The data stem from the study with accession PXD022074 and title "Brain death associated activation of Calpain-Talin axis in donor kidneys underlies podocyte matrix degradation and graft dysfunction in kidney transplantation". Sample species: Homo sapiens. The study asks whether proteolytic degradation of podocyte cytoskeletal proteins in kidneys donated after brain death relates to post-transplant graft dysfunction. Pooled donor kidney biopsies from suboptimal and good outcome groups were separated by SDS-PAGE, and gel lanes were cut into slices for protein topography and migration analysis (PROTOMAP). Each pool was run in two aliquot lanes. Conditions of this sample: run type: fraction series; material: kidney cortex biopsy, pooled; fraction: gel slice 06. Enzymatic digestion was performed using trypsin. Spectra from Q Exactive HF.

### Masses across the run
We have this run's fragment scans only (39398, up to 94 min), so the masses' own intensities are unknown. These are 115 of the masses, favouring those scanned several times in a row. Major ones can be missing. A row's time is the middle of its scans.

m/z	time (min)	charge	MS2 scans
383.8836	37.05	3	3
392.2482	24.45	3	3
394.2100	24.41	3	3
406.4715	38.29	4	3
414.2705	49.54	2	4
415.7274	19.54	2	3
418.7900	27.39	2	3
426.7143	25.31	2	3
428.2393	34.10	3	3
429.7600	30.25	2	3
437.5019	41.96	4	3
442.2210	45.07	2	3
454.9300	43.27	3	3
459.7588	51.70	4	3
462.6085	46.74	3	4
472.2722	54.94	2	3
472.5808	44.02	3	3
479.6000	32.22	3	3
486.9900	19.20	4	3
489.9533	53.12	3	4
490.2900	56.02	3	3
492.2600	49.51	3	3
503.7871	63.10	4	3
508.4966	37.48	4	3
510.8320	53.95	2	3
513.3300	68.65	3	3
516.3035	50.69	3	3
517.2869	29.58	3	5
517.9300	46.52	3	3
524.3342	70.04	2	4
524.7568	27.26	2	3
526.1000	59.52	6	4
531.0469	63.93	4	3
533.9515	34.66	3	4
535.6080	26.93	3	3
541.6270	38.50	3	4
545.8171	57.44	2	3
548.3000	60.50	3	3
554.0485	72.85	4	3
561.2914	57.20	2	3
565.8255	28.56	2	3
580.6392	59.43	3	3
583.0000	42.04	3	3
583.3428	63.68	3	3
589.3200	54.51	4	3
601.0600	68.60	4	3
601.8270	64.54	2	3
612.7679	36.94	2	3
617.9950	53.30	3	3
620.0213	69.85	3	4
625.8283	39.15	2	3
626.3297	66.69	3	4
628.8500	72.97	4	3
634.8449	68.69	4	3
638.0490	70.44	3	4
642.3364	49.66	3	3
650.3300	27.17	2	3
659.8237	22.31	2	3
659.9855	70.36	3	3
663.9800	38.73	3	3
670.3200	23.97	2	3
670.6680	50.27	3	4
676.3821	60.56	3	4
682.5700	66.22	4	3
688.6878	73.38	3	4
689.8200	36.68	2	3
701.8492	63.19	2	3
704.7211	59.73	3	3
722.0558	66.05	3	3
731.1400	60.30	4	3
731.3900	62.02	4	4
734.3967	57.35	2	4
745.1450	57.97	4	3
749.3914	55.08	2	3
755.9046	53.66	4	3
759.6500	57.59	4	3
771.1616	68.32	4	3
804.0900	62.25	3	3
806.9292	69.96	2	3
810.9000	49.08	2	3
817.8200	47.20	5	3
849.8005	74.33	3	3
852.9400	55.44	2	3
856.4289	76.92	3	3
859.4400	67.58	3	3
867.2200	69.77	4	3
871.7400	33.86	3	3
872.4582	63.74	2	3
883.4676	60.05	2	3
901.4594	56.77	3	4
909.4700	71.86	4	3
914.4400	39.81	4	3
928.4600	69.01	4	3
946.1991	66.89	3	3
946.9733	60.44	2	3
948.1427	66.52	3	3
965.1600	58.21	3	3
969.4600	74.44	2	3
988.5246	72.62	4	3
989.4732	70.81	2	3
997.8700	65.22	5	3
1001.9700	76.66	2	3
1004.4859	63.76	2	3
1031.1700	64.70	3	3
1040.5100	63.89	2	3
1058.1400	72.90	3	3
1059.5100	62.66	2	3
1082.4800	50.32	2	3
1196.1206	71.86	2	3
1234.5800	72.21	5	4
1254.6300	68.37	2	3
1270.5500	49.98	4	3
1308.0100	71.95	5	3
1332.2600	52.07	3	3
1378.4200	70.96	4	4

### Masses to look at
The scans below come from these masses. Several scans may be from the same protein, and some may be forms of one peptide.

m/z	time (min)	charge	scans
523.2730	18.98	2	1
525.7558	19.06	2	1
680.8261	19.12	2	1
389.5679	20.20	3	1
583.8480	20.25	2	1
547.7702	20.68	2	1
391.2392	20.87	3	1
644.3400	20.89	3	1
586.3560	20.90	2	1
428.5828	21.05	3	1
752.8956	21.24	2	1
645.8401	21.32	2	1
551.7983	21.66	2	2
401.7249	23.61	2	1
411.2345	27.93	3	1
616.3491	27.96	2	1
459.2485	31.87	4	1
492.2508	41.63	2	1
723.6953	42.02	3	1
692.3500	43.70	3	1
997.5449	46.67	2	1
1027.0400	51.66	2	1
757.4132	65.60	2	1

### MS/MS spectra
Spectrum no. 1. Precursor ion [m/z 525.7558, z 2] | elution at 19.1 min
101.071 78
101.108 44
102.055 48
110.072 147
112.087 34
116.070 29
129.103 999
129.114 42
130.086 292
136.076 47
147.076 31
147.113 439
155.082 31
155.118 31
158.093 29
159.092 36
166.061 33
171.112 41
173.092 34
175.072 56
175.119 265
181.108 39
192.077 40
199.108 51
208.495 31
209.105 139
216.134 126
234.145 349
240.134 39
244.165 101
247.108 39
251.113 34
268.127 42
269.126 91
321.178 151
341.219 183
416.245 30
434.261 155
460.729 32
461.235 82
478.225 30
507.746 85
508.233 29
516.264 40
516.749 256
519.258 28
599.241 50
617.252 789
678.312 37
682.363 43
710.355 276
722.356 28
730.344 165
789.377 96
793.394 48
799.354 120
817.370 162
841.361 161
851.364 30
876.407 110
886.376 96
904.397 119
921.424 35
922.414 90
Suggested sequence: ERESDLSSK (99%)
Protein: Kinectin (KTN1, Q86UP2)
Ion assignments: [(147.113, "y1 +K"), (234.145, "y2 +S"), (321.178, "y3 +S"), (434.261, "y4 +L"), (461.235, "y8++"), (617.252, "b5"), (730.344, "b6 +L"), (817.370, "b7 +S"), (904.397, "b8 +S"), (129.103, "y1-H2O"), (130.086, "y1-NH3"), (216.134, "y2-H2O"), (269.126, "b2-NH3"), (599.241, "b5-H2O"), (799.354, "b7-H2O"), (102.055, "a1"), (789.377, "a7"), (876.407, "a8"), (516.749, "precursor-H2O++"), (147.076, "internal SS-CO"), (175.072, "internal SS"), (101.108, "immonium K"), (112.087, "immonium R-NH3"), (129.114, "immonium R")]

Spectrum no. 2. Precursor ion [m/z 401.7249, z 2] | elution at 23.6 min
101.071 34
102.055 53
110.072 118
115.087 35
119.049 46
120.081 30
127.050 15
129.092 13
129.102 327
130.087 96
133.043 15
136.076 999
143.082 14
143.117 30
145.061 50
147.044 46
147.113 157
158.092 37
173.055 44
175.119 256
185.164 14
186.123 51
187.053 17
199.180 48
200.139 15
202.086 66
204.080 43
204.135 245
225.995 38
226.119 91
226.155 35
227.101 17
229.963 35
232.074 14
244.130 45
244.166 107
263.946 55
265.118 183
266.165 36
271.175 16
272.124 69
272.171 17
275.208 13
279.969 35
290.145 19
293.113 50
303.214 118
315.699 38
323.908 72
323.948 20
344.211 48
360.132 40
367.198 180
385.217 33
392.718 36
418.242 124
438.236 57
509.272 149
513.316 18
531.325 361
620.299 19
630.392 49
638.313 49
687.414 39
Suggested sequence: unassigned

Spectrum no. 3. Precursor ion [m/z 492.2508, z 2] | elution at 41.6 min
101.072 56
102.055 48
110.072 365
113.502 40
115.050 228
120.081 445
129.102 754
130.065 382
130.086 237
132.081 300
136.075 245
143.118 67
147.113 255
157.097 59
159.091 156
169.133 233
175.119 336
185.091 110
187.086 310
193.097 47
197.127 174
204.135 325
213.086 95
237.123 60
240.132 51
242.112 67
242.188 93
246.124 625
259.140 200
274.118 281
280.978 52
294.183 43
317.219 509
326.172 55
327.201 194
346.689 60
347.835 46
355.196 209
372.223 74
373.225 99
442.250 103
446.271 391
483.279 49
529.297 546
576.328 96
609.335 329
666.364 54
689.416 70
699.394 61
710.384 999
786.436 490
Suggested sequence: SWTYGITR (75%)
Protein: Pleckstrin homology domain-containing family A member 5 (PLEKHA5, Q9HAU0), if the peptide is right
Ion assignments: [(175.119, "y1 +R"), (446.271, "y4 +GIT"), (609.335, "y5 +Y"), (710.384, "y6 +T"), (274.118, "b2 +SW"), (259.140, "y2-NH3"), (372.223, "y3-NH3"), (346.689, "y6-H2O++"), (246.124, "a2"), (136.075, "immonium Y"), (159.091, "immonium W")]

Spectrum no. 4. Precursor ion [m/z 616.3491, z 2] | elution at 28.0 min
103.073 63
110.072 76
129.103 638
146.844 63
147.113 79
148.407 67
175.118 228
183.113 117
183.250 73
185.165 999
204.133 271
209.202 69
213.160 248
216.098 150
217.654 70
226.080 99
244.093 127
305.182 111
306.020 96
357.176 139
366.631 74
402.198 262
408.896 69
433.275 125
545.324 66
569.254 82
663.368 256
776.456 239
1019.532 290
Suggested sequence: LVNELTEKTGK (99%)
Protein: Kinectin (KTN1, Q86UP2)
Ion assignments: [(147.113, "y1 +K"), (204.133, "y2 +G"), (305.182, "y3 +T"), (433.275, "y4 +K"), (663.368, "y6 +TE"), (776.456, "y7 +L"), (1019.532, "y9 +NE"), (213.160, "b2 +LV"), (129.103, "y1-H2O"), (185.165, "a2"), (216.098, "internal NE-CO"), (226.080, "internal NE-H2O"), (244.093, "internal NE"), (357.176, "internal NEL")]

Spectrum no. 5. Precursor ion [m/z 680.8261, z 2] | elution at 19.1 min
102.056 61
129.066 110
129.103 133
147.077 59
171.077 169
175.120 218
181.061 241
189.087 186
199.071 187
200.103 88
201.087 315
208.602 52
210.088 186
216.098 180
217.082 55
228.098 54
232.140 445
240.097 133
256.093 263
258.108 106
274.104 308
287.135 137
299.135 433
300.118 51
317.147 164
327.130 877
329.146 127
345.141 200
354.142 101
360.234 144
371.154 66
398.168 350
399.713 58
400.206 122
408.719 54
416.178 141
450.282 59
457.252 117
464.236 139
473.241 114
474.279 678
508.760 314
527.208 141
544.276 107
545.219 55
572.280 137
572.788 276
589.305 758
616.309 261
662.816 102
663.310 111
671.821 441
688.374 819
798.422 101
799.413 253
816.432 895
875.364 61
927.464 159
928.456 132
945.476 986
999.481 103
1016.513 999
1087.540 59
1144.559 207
Suggested sequence: ESGAAEQVDNKGR (99%)
Protein: Rabankyrin-5 (ANKFY1, Q9P2R3)
Ion assignments: [(175.120, "y1 +R"), (232.140, "y2 +G"), (360.234, "y3 +K"), (474.279, "y4 +N"), (589.305, "y5 +D"), (688.374, "y6 +V"), (816.432, "y7 +Q"), (408.719, "y7++"), (945.476, "y8 +E"), (473.241, "y8++"), (1016.513, "y9 +A"), (508.760, "y9++"), (1087.540, "y10 +A"), (544.276, "y10++"), (572.788, "y11++ +G"), (616.309, "y12++ +S"), (217.082, "b2 +ES"), (274.104, "b3 +G"), (345.141, "b4 +A"), (416.178, "b5 +A"), (545.219, "b6 +E"), (457.252, "y4-NH3"), (572.280, "y5-NH3"), (798.422, "y7-H2O"), (799.413, "y7-NH3"), (399.713, "y7-H2O++"), (400.206, "y7-NH3++"), (927.464, "y8-H2O"), (928.456, "y8-NH3"), (464.236, "y8-H2O++"), (999.481, "y9-NH3"), (199.071, "b2-H2O"), (256.093, "b3-H2O"), (327.130, "b4-H2O"), (398.168, "b5-H2O"), (527.208, "b6-H2O"), (102.056, "a1"), (189.087, "a2"), (317.147, "a4"), (671.821, "precursor-H2O++"), (129.066, "internal GA"), (200.103, "internal GAA"), (201.087, "internal AE"), (216.098, "internal SGA"), (240.097, "internal EQ-H2O"), (258.108, "internal EQ"), (287.135, "internal SGAA"), (329.146, "internal AEQ")]

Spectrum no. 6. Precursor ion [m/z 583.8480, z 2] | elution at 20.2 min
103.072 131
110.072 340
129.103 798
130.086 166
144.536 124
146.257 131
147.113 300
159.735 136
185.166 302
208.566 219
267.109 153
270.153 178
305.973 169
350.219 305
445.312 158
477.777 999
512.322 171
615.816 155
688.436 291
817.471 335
Suggested sequence: VIHEKDGKIK (99%)
Protein: Kinectin (KTN1, Q86UP2)
Ion assignments: [(147.113, "y1 +K"), (445.312, "y4 +GKI"), (688.436, "y6 +KD"), (817.471, "y7 +E"), (477.777, "y8++ +H"), (350.219, "b3 +VIH"), (129.103, "y1-H2O"), (130.086, "y1-NH3"), (185.166, "a2"), (267.109, "internal HE"), (110.072, "immonium H")]

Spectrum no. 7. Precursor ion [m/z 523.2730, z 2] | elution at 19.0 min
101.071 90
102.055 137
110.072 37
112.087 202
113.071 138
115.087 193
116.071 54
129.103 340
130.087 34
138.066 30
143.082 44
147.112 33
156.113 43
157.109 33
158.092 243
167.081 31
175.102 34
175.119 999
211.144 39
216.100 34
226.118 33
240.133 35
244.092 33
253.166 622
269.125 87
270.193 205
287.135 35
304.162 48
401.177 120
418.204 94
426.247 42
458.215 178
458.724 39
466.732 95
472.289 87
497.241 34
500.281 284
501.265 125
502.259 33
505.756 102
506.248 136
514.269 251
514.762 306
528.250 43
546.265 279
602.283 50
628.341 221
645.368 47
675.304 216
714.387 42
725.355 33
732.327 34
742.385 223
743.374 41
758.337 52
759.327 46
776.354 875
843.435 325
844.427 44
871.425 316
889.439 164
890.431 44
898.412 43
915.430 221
Suggested sequence: LRTEQNER (99%)
Protein: Kinectin (KTN1, Q86UP2)
Ion assignments: [(175.119, "y1 +R"), (304.162, "y2 +E"), (418.204, "y3 +N"), (546.265, "y4 +Q"), (675.304, "y5 +E"), (776.354, "y6 +T"), (466.732, "y7++ +R"), (270.193, "b2 +LR"), (500.281, "b4 +TE"), (628.341, "b5 +Q"), (742.385, "b6 +N"), (871.425, "b7 +E"), (157.109, "y1-H2O"), (158.092, "y1-NH3"), (287.135, "y2-NH3"), (401.177, "y3-NH3"), (528.250, "y4-H2O"), (758.337, "y6-H2O"), (759.327, "y6-NH3"), (915.430, "y7-NH3"), (458.215, "y7-NH3++"), (253.166, "b2-NH3"), (725.355, "b6-NH3"), (472.289, "a4"), (714.387, "a6"), (843.435, "a7"), (514.269, "precursor-H2O++"), (514.762, "precursor-NH3++"), (216.100, "internal NE-CO"), (244.092, "internal NE"), (101.071, "immonium Q"), (102.055, "immonium E"), (112.087, "immonium R-NH3")]

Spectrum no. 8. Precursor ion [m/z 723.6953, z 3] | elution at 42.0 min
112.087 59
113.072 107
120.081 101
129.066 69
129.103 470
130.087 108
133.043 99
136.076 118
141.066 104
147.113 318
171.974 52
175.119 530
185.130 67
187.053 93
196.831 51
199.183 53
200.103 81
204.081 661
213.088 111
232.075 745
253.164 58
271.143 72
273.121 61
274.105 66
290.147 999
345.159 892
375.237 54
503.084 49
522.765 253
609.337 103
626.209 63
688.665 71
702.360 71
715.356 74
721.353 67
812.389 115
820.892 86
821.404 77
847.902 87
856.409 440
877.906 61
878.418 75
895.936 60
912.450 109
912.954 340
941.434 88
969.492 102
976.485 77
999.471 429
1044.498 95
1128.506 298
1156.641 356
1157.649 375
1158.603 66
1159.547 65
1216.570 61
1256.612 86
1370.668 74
Suggested sequence: C(cam)ALLAAQANKESSSESFISR (99%)
Protein: Rabankyrin-5 (ANKFY1, Q9P2R3)
Ion assignments: [(175.119, "y1 +R"), (375.237, "y3 +IS"), (609.337, "y5 +SF"), (912.450, "y8 +SSE"), (999.471, "y9 +S"), (1128.506, "y10 +E"), (1256.612, "y11 +K"), (1370.668, "y12 +N"), (721.353, "y13++ +A"), (820.892, "y15++ +AQ"), (856.409, "y16++ +A"), (912.954, "y17++ +L"), (969.492, "y18++ +L"), (232.075, "b2 +C(cam)A"), (345.159, "b3 +L"), (812.389, "y15-NH3++"), (847.902, "y16-NH3++"), (133.043, "a1"), (204.081, "a2"), (185.130, "internal AL"), (200.103, "internal AQ"), (112.087, "immonium R-NH3"), (120.081, "immonium F")]

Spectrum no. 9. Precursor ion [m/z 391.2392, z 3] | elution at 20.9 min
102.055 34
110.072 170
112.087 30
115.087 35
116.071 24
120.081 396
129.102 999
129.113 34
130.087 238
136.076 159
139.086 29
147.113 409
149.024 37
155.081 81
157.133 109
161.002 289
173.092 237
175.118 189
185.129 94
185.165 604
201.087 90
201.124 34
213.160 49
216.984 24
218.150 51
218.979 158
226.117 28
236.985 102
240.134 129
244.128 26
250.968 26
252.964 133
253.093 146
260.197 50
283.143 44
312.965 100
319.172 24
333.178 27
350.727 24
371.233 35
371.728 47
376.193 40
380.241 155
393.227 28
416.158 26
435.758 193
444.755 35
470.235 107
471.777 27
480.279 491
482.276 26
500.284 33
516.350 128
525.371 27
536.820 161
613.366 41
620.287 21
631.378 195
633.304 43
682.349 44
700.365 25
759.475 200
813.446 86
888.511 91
Suggested sequence: VIAEKDKQIK (99%)
Protein: Kinectin (KTN1, Q86UP2)
Ion assignments: [(147.113, "y1 +K"), (260.197, "y2 +I"), (516.350, "y4 +KQ"), (631.378, "y5 +D"), (759.475, "y6 +K"), (380.241, "y6++"), (888.511, "y7 +E"), (444.755, "y7++"), (480.279, "y8++ +A"), (536.820, "y9++ +I"), (213.160, "b2 +VI"), (129.102, "y1-H2O"), (130.087, "y1-NH3"), (371.233, "y3-NH3"), (613.366, "y5-H2O"), (371.728, "y6-NH3++"), (435.758, "y7-H2O++"), (185.165, "a2"), (157.133, "internal IA-CO"), (173.092, "internal AE-CO"), (185.129, "internal IA"), (201.087, "internal AE"), (244.128, "internal KD"), (500.284, "internal KDKQ"), (102.055, "immonium E")]

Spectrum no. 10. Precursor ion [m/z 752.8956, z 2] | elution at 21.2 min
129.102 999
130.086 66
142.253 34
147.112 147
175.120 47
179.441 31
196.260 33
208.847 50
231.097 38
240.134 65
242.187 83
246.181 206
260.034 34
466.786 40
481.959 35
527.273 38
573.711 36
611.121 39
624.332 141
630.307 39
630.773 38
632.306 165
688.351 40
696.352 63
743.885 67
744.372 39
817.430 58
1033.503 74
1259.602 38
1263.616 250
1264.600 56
Suggested sequence: LKTETDKENAEVK (99%)
Protein: Kinectin (KTN1, Q86UP2)
Ion assignments: [(147.112, "y1 +K"), (246.181, "y2 +V"), (817.430, "y7"), (1033.503, "y9 +TD"), (1263.616, "y11 +TE"), (632.306, "y11++"), (696.352, "y12++ +K"), (242.187, "b2 +LK"), (688.351, "b6"), (1259.602, "b11"), (630.307, "b11++"), (129.102, "y1-H2O"), (130.086, "y1-NH3"), (743.885, "precursor-H2O++"), (744.372, "precursor-NH3++"), (231.097, "internal TE")]

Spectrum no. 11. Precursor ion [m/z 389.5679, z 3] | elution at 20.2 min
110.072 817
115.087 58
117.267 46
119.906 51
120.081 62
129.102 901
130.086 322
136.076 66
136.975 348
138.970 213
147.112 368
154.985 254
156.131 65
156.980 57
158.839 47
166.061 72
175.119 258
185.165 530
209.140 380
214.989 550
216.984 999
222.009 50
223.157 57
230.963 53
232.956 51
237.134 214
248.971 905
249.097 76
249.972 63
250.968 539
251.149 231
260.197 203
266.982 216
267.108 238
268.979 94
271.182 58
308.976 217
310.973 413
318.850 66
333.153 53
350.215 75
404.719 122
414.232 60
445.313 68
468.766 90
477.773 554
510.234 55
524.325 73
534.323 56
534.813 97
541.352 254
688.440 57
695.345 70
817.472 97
The same neutral mass as scan 6, at another charge and at about the same time. Recurring here: that scan's b3, y1, y4, y6, y7 and y8++.
Suggested sequence: VIHEKDGKIK (99%)
Protein: Kinectin (KTN1, Q86UP2)
Ion assignments: [(147.112, "y1 +K"), (260.197, "y2 +I"), (445.313, "y4 +GK"), (223.157, "y4++"), (688.440, "y6 +KD"), (817.472, "y7 +E"), (477.773, "y8++ +H"), (318.850, "y8+++"), (534.323, "y9++ +I"), (350.215, "b3 +VIH"), (129.102, "y1-H2O"), (130.086, "y1-NH3"), (468.766, "y8-H2O++"), (185.165, "a2"), (414.232, "internal DGKI"), (510.234, "internal HEKD"), (110.072, "immonium H")]

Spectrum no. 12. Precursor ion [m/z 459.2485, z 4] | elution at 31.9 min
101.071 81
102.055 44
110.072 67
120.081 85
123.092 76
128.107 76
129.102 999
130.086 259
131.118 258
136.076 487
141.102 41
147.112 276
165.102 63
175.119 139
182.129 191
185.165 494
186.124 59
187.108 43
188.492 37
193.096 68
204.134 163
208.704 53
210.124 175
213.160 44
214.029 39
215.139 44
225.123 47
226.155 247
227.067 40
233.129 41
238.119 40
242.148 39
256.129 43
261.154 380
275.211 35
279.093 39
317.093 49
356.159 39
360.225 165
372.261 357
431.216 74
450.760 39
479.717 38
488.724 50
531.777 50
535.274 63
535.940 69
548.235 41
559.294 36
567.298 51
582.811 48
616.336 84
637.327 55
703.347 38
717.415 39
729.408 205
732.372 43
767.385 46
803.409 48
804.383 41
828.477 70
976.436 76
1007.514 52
Suggested sequence: VLQDDKKLQEYNVGGK (90%)
Protein: Large proline-rich protein BAG6 (BAG6, P46379)
Ion assignments: [(147.112, "y1 +K"), (204.134, "y2 +G"), (261.154, "y3 +G"), (360.225, "y4 +V"), (637.327, "y6 +YN"), (1007.514, "y9 +LQE"), (213.160, "b2 +VL"), (129.102, "y1-H2O"), (130.086, "y1-NH3"), (186.124, "y2-H2O"), (187.108, "y2-NH3"), (185.165, "a2"), (101.071, "immonium Q"), (102.055, "immonium E"), (136.076, "immonium Y")]

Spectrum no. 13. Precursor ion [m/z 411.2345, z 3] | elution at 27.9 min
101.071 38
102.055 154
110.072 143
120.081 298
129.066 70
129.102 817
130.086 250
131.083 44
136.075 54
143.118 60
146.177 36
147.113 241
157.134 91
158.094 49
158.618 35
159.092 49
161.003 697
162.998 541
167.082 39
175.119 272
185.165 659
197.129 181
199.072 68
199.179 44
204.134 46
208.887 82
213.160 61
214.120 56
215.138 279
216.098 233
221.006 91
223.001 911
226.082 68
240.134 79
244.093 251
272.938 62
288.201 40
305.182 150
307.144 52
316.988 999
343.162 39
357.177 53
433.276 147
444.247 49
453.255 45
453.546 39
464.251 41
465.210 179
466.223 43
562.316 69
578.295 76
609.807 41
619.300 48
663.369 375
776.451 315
Same neutral mass as scan 4, in a different charge state and at about the same time. Shared peaks include scan 4's b2, y1, y2, y3, y4, y6 and y7.
Suggested sequence: LVNELTEKTGK (99%)
Protein: Kinectin (KTN1, Q86UP2)
Ion assignments: [(147.113, "y1 +K"), (204.134, "y2 +G"), (305.182, "y3 +T"), (433.276, "y4 +K"), (562.316, "y5 +E"), (663.369, "y6 +T"), (776.451, "y7 +L"), (453.255, "y8++ +E"), (213.160, "b2 +LV"), (129.102, "y1-H2O"), (130.086, "y1-NH3"), (444.247, "y8-H2O++"), (185.165, "a2"), (343.162, "internal VNE"), (357.177, "internal NEL"), (102.055, "immonium E")]

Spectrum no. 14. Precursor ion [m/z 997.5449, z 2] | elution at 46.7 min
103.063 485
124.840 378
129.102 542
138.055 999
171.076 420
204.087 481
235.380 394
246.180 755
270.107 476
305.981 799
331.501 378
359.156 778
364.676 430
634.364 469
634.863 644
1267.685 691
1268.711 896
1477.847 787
Suggested sequence: no confident match

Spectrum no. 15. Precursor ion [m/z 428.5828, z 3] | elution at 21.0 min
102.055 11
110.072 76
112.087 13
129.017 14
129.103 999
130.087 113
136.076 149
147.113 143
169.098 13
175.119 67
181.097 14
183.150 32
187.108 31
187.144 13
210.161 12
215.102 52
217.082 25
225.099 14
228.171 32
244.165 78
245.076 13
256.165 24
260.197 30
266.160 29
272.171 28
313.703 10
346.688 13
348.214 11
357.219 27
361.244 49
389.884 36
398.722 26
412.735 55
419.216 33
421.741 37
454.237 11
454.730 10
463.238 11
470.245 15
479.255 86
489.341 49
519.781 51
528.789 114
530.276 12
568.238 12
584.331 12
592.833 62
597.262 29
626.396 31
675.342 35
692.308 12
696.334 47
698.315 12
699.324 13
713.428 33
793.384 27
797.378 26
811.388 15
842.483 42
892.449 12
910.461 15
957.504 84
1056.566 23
Suggested sequence: VKVDESHKTIK (99%)
Protein: Kinectin (KTN1, Q86UP2)
Ion assignments: [(147.113, "y1 +K"), (260.197, "y2 +I"), (361.244, "y3 +T"), (489.341, "y4 +K"), (626.396, "y5 +H"), (313.703, "y5++"), (713.428, "y6 +S"), (357.219, "y6++"), (842.483, "y7 +E"), (421.741, "y7++"), (957.504, "y8 +D"), (479.255, "y8++"), (1056.566, "y9 +V"), (528.789, "y9++"), (592.833, "y10++ +K"), (228.171, "b2 +VK"), (129.103, "y1-H2O"), (130.087, "y1-NH3"), (348.214, "y6-H2O++"), (412.735, "y7-H2O++"), (470.245, "y8-H2O++"), (519.781, "y9-H2O++"), (210.161, "b2-H2O"), (102.055, "immonium E"), (110.072, "immonium H")]

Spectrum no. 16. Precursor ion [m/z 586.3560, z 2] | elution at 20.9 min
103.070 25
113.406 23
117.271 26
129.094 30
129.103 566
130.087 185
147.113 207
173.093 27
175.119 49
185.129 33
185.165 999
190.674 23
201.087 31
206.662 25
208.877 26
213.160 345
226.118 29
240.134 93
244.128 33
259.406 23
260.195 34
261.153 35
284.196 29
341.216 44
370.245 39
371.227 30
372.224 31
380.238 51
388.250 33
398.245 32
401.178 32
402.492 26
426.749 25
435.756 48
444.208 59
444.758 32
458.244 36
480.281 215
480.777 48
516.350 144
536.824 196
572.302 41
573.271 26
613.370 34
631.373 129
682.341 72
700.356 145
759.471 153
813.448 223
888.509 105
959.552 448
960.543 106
Same neutral mass as scan 9, in a different charge state and at about the same time. Shared peaks include that scan's y4, y5, y6, y6++, y7, y7++, y8++ and y9++.
Suggested sequence: VIAEKDKQIK (99%)
Protein: Kinectin (KTN1, Q86UP2)
Ion assignments: [(147.113, "y1 +K"), (260.195, "y2 +I"), (388.250, "y3 +Q"), (516.350, "y4 +K"), (631.373, "y5 +D"), (759.471, "y6 +K"), (380.238, "y6++"), (888.509, "y7 +E"), (444.758, "y7++"), (959.552, "y8 +A"), (480.281, "y8++"), (536.824, "y9++ +I"), (213.160, "b2 +VI"), (284.196, "b3 +A"), (129.103, "y1-H2O"), (130.087, "y1-NH3"), (370.245, "y3-H2O"), (371.227, "y3-NH3"), (613.370, "y5-H2O"), (435.756, "y7-H2O++"), (185.165, "a2"), (173.093, "internal AE-CO"), (185.129, "internal IA"), (201.087, "internal AE"), (244.128, "internal KD"), (372.224, "internal KDK"), (444.208, "internal AEKD")]

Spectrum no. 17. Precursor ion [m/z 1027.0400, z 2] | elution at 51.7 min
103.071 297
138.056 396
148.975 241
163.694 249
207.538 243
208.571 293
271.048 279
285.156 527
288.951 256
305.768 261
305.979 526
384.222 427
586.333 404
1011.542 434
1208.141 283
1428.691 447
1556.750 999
Suggested sequence: GLNVIGASDQSPLQSPSNLR (90%)
Protein: Pleckstrin homology domain-containing family A member 5 (PLEKHA5, Q9HAU0)
Ion assignments: [(586.333, "y5"), (1011.542, "y9"), (1428.691, "y13"), (1556.750, "y15 +GA"), (285.156, "b3 +GLN"), (384.222, "b4 +V")]

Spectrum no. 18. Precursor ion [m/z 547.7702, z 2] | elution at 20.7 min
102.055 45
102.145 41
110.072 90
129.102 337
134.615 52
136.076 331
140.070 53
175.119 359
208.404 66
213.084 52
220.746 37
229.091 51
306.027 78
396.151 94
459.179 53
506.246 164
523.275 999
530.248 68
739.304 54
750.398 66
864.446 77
Suggested sequence: ETNNIPNHR (99%)
Protein: Pleckstrin homology domain-containing family A member 5 (PLEKHA5, Q9HAU0)
Ion assignments: [(175.119, "y1 +R"), (523.275, "y4 +PNH"), (750.398, "y6 +NI"), (864.446, "y7 +N"), (459.179, "b4"), (506.246, "y4-NH3"), (213.084, "b2-H2O"), (102.055, "a1"), (229.091, "internal NN"), (110.072, "immonium H")]

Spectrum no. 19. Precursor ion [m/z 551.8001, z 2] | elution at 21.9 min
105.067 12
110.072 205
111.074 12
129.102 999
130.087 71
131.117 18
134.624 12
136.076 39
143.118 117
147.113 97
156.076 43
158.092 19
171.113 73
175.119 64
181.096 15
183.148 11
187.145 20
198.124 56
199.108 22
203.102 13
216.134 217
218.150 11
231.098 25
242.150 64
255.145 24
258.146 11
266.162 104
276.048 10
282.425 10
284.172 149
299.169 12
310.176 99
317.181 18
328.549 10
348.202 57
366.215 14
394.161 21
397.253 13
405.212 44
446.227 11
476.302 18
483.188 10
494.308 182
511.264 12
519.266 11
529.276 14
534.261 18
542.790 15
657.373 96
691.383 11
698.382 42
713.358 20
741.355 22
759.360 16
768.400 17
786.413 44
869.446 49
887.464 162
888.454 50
Suggested sequence: SKTEYPLHK (99%)
Protein: Rabankyrin-5 (ANKFY1, Q9P2R3)
Ion assignments: [(147.113, "y1 +K"), (284.172, "y2 +H"), (397.253, "y3 +L"), (494.308, "y4 +P"), (657.373, "y5 +Y"), (786.413, "y6 +E"), (887.464, "y7 +T"), (216.134, "b2 +SK"), (317.181, "b3 +T"), (446.227, "b4 +E"), (129.102, "y1-H2O"), (130.087, "y1-NH3"), (266.162, "y2-H2O"), (476.302, "y4-H2O"), (768.400, "y6-H2O"), (869.446, "y7-H2O"), (198.124, "b2-H2O"), (199.108, "b2-NH3"), (299.169, "b3-H2O"), (542.790, "precursor-H2O++"), (203.102, "internal TE-CO"), (231.098, "internal TE"), (348.202, "internal PLH"), (394.161, "internal TEY"), (511.264, "internal YPLH"), (110.072, "immonium H"), (136.076, "immonium Y"), (111.074, "immonium H isotope")]

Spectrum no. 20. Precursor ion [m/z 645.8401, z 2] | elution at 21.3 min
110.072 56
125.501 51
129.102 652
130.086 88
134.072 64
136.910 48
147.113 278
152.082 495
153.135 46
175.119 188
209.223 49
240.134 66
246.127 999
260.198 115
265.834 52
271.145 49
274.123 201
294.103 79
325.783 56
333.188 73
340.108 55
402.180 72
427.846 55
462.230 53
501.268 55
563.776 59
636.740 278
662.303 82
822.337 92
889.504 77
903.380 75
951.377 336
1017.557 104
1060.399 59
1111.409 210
Suggested sequence: C(cam)IQEKDEKLK (99%)
Protein: Kinectin (KTN1, Q86UP2)
Ion assignments: [(147.113, "y1 +K"), (260.198, "y2 +L"), (889.504, "y7"), (1017.557, "y8 +Q"), (274.123, "b2 +C(cam)I"), (402.180, "b3 +Q"), (903.380, "b7"), (129.102, "y1-H2O"), (130.086, "y1-NH3"), (563.776, "b9-H2O++"), (246.127, "a2"), (501.268, "internal KDEK")]

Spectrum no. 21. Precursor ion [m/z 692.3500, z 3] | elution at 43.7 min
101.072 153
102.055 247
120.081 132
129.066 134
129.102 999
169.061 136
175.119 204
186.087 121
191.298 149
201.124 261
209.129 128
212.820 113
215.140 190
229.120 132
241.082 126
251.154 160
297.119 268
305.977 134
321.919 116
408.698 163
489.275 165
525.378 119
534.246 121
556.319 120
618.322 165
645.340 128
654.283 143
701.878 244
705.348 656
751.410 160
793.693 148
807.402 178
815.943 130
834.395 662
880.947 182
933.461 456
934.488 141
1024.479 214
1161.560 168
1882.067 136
Suggested sequence: unknown

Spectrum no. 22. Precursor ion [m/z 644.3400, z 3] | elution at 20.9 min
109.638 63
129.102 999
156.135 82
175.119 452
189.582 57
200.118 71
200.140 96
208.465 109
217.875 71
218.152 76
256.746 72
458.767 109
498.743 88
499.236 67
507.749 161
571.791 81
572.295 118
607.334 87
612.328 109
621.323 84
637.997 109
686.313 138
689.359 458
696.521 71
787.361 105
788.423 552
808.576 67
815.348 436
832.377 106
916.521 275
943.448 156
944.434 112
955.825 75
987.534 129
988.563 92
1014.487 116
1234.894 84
Suggested sequence: none found

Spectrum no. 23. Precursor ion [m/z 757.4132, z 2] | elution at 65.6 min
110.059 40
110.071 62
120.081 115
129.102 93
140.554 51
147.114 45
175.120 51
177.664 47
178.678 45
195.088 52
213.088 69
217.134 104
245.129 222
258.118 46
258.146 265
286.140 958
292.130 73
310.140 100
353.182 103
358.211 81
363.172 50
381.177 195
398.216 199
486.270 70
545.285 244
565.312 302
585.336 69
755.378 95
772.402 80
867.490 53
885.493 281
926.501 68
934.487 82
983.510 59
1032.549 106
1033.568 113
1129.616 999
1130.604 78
Suggested sequence: DGIVPFLQVFGHGK (99%)
Protein: Solute carrier family 12 member 7 (SLC12A7, Q9Y666) (or a close relative)
Ion assignments: [(147.114, "y1 +K"), (398.216, "y4 +GHG"), (545.285, "y5 +F"), (772.402, "y7 +QV"), (885.493, "y8 +L"), (1032.549, "y9 +F"), (1129.616, "y10 +P"), (565.312, "y10++"), (286.140, "b3 +DGI"), (129.102, "y1-H2O"), (755.378, "y7-NH3"), (258.146, "a3"), (195.088, "internal GH"), (217.134, "internal PF-CO"), (245.129, "internal PF"), (358.211, "internal PFL"), (486.270, "internal PFLQ"), (585.336, "internal PFLQV"), (110.071, "immonium H"), (120.081, "immonium F")]

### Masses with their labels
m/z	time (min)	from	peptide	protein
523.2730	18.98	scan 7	LRTEQNER	KTN1
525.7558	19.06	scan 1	ERESDLSSK	KTN1
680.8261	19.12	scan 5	ESGAAEQVDNKGR	ANKFY1
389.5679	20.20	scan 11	VIHEKDGKIK	KTN1
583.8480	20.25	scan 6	VIHEKDGKIK	KTN1
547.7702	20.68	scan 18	ETNNIPNHR	PLEKHA5
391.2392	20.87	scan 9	VIAEKDKQIK	KTN1
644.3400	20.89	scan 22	unknown	-
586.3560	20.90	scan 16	VIAEKDKQIK	KTN1
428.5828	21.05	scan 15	VKVDESHKTIK	KTN1
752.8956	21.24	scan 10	LKTETDKENAEVK	KTN1
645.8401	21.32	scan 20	C(cam)IQEKDEKLK	KTN1
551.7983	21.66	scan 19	SKTEYPLHK	ANKFY1
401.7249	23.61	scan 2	unknown	-
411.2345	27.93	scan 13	LVNELTEKTGK	KTN1
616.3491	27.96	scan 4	LVNELTEKTGK	KTN1
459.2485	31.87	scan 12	VLQDDKKLQEYNVGGK	BAG6
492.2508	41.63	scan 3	SWTYGITR (uncertain)	PLEKHA5, if the peptide is right
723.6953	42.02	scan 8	C(cam)ALLAAQANKESSSESFISR	ANKFY1
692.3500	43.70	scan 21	unknown	-
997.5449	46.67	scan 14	unknown	-
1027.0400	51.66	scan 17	GLNVIGASDQSPLQSPSNLR	PLEKHA5
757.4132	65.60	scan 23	DGIVPFLQVFGHGK	SLC12A7 (or a close relative)

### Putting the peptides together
- Scans 1, 4, 6, 7, 9, 10, 11, 13, 15, 16 and 20: 8 peptides of Kinectin (KTN1, Q86UP2). These scans cover residues 271-283, 458-468, 608-617, 736-745, 802-811, 951-959, 1166-1176 and 1269-1276 of its 1357 residues.
- Scans 5, 8 and 19: 3 peptides of Rabankyrin-5 (ANKFY1, Q9P2R3). These scans cover residues 34-53, 216-224 and 860-872 of its 1169 residues.
- Scans 17 and 18: 2 peptides of Pleckstrin homology domain-containing family A member 5 (PLEKHA5, Q9HAU0). These scans cover residues 289-297 and 923-942 of its 1116 residues. Scan 3 may belong here too.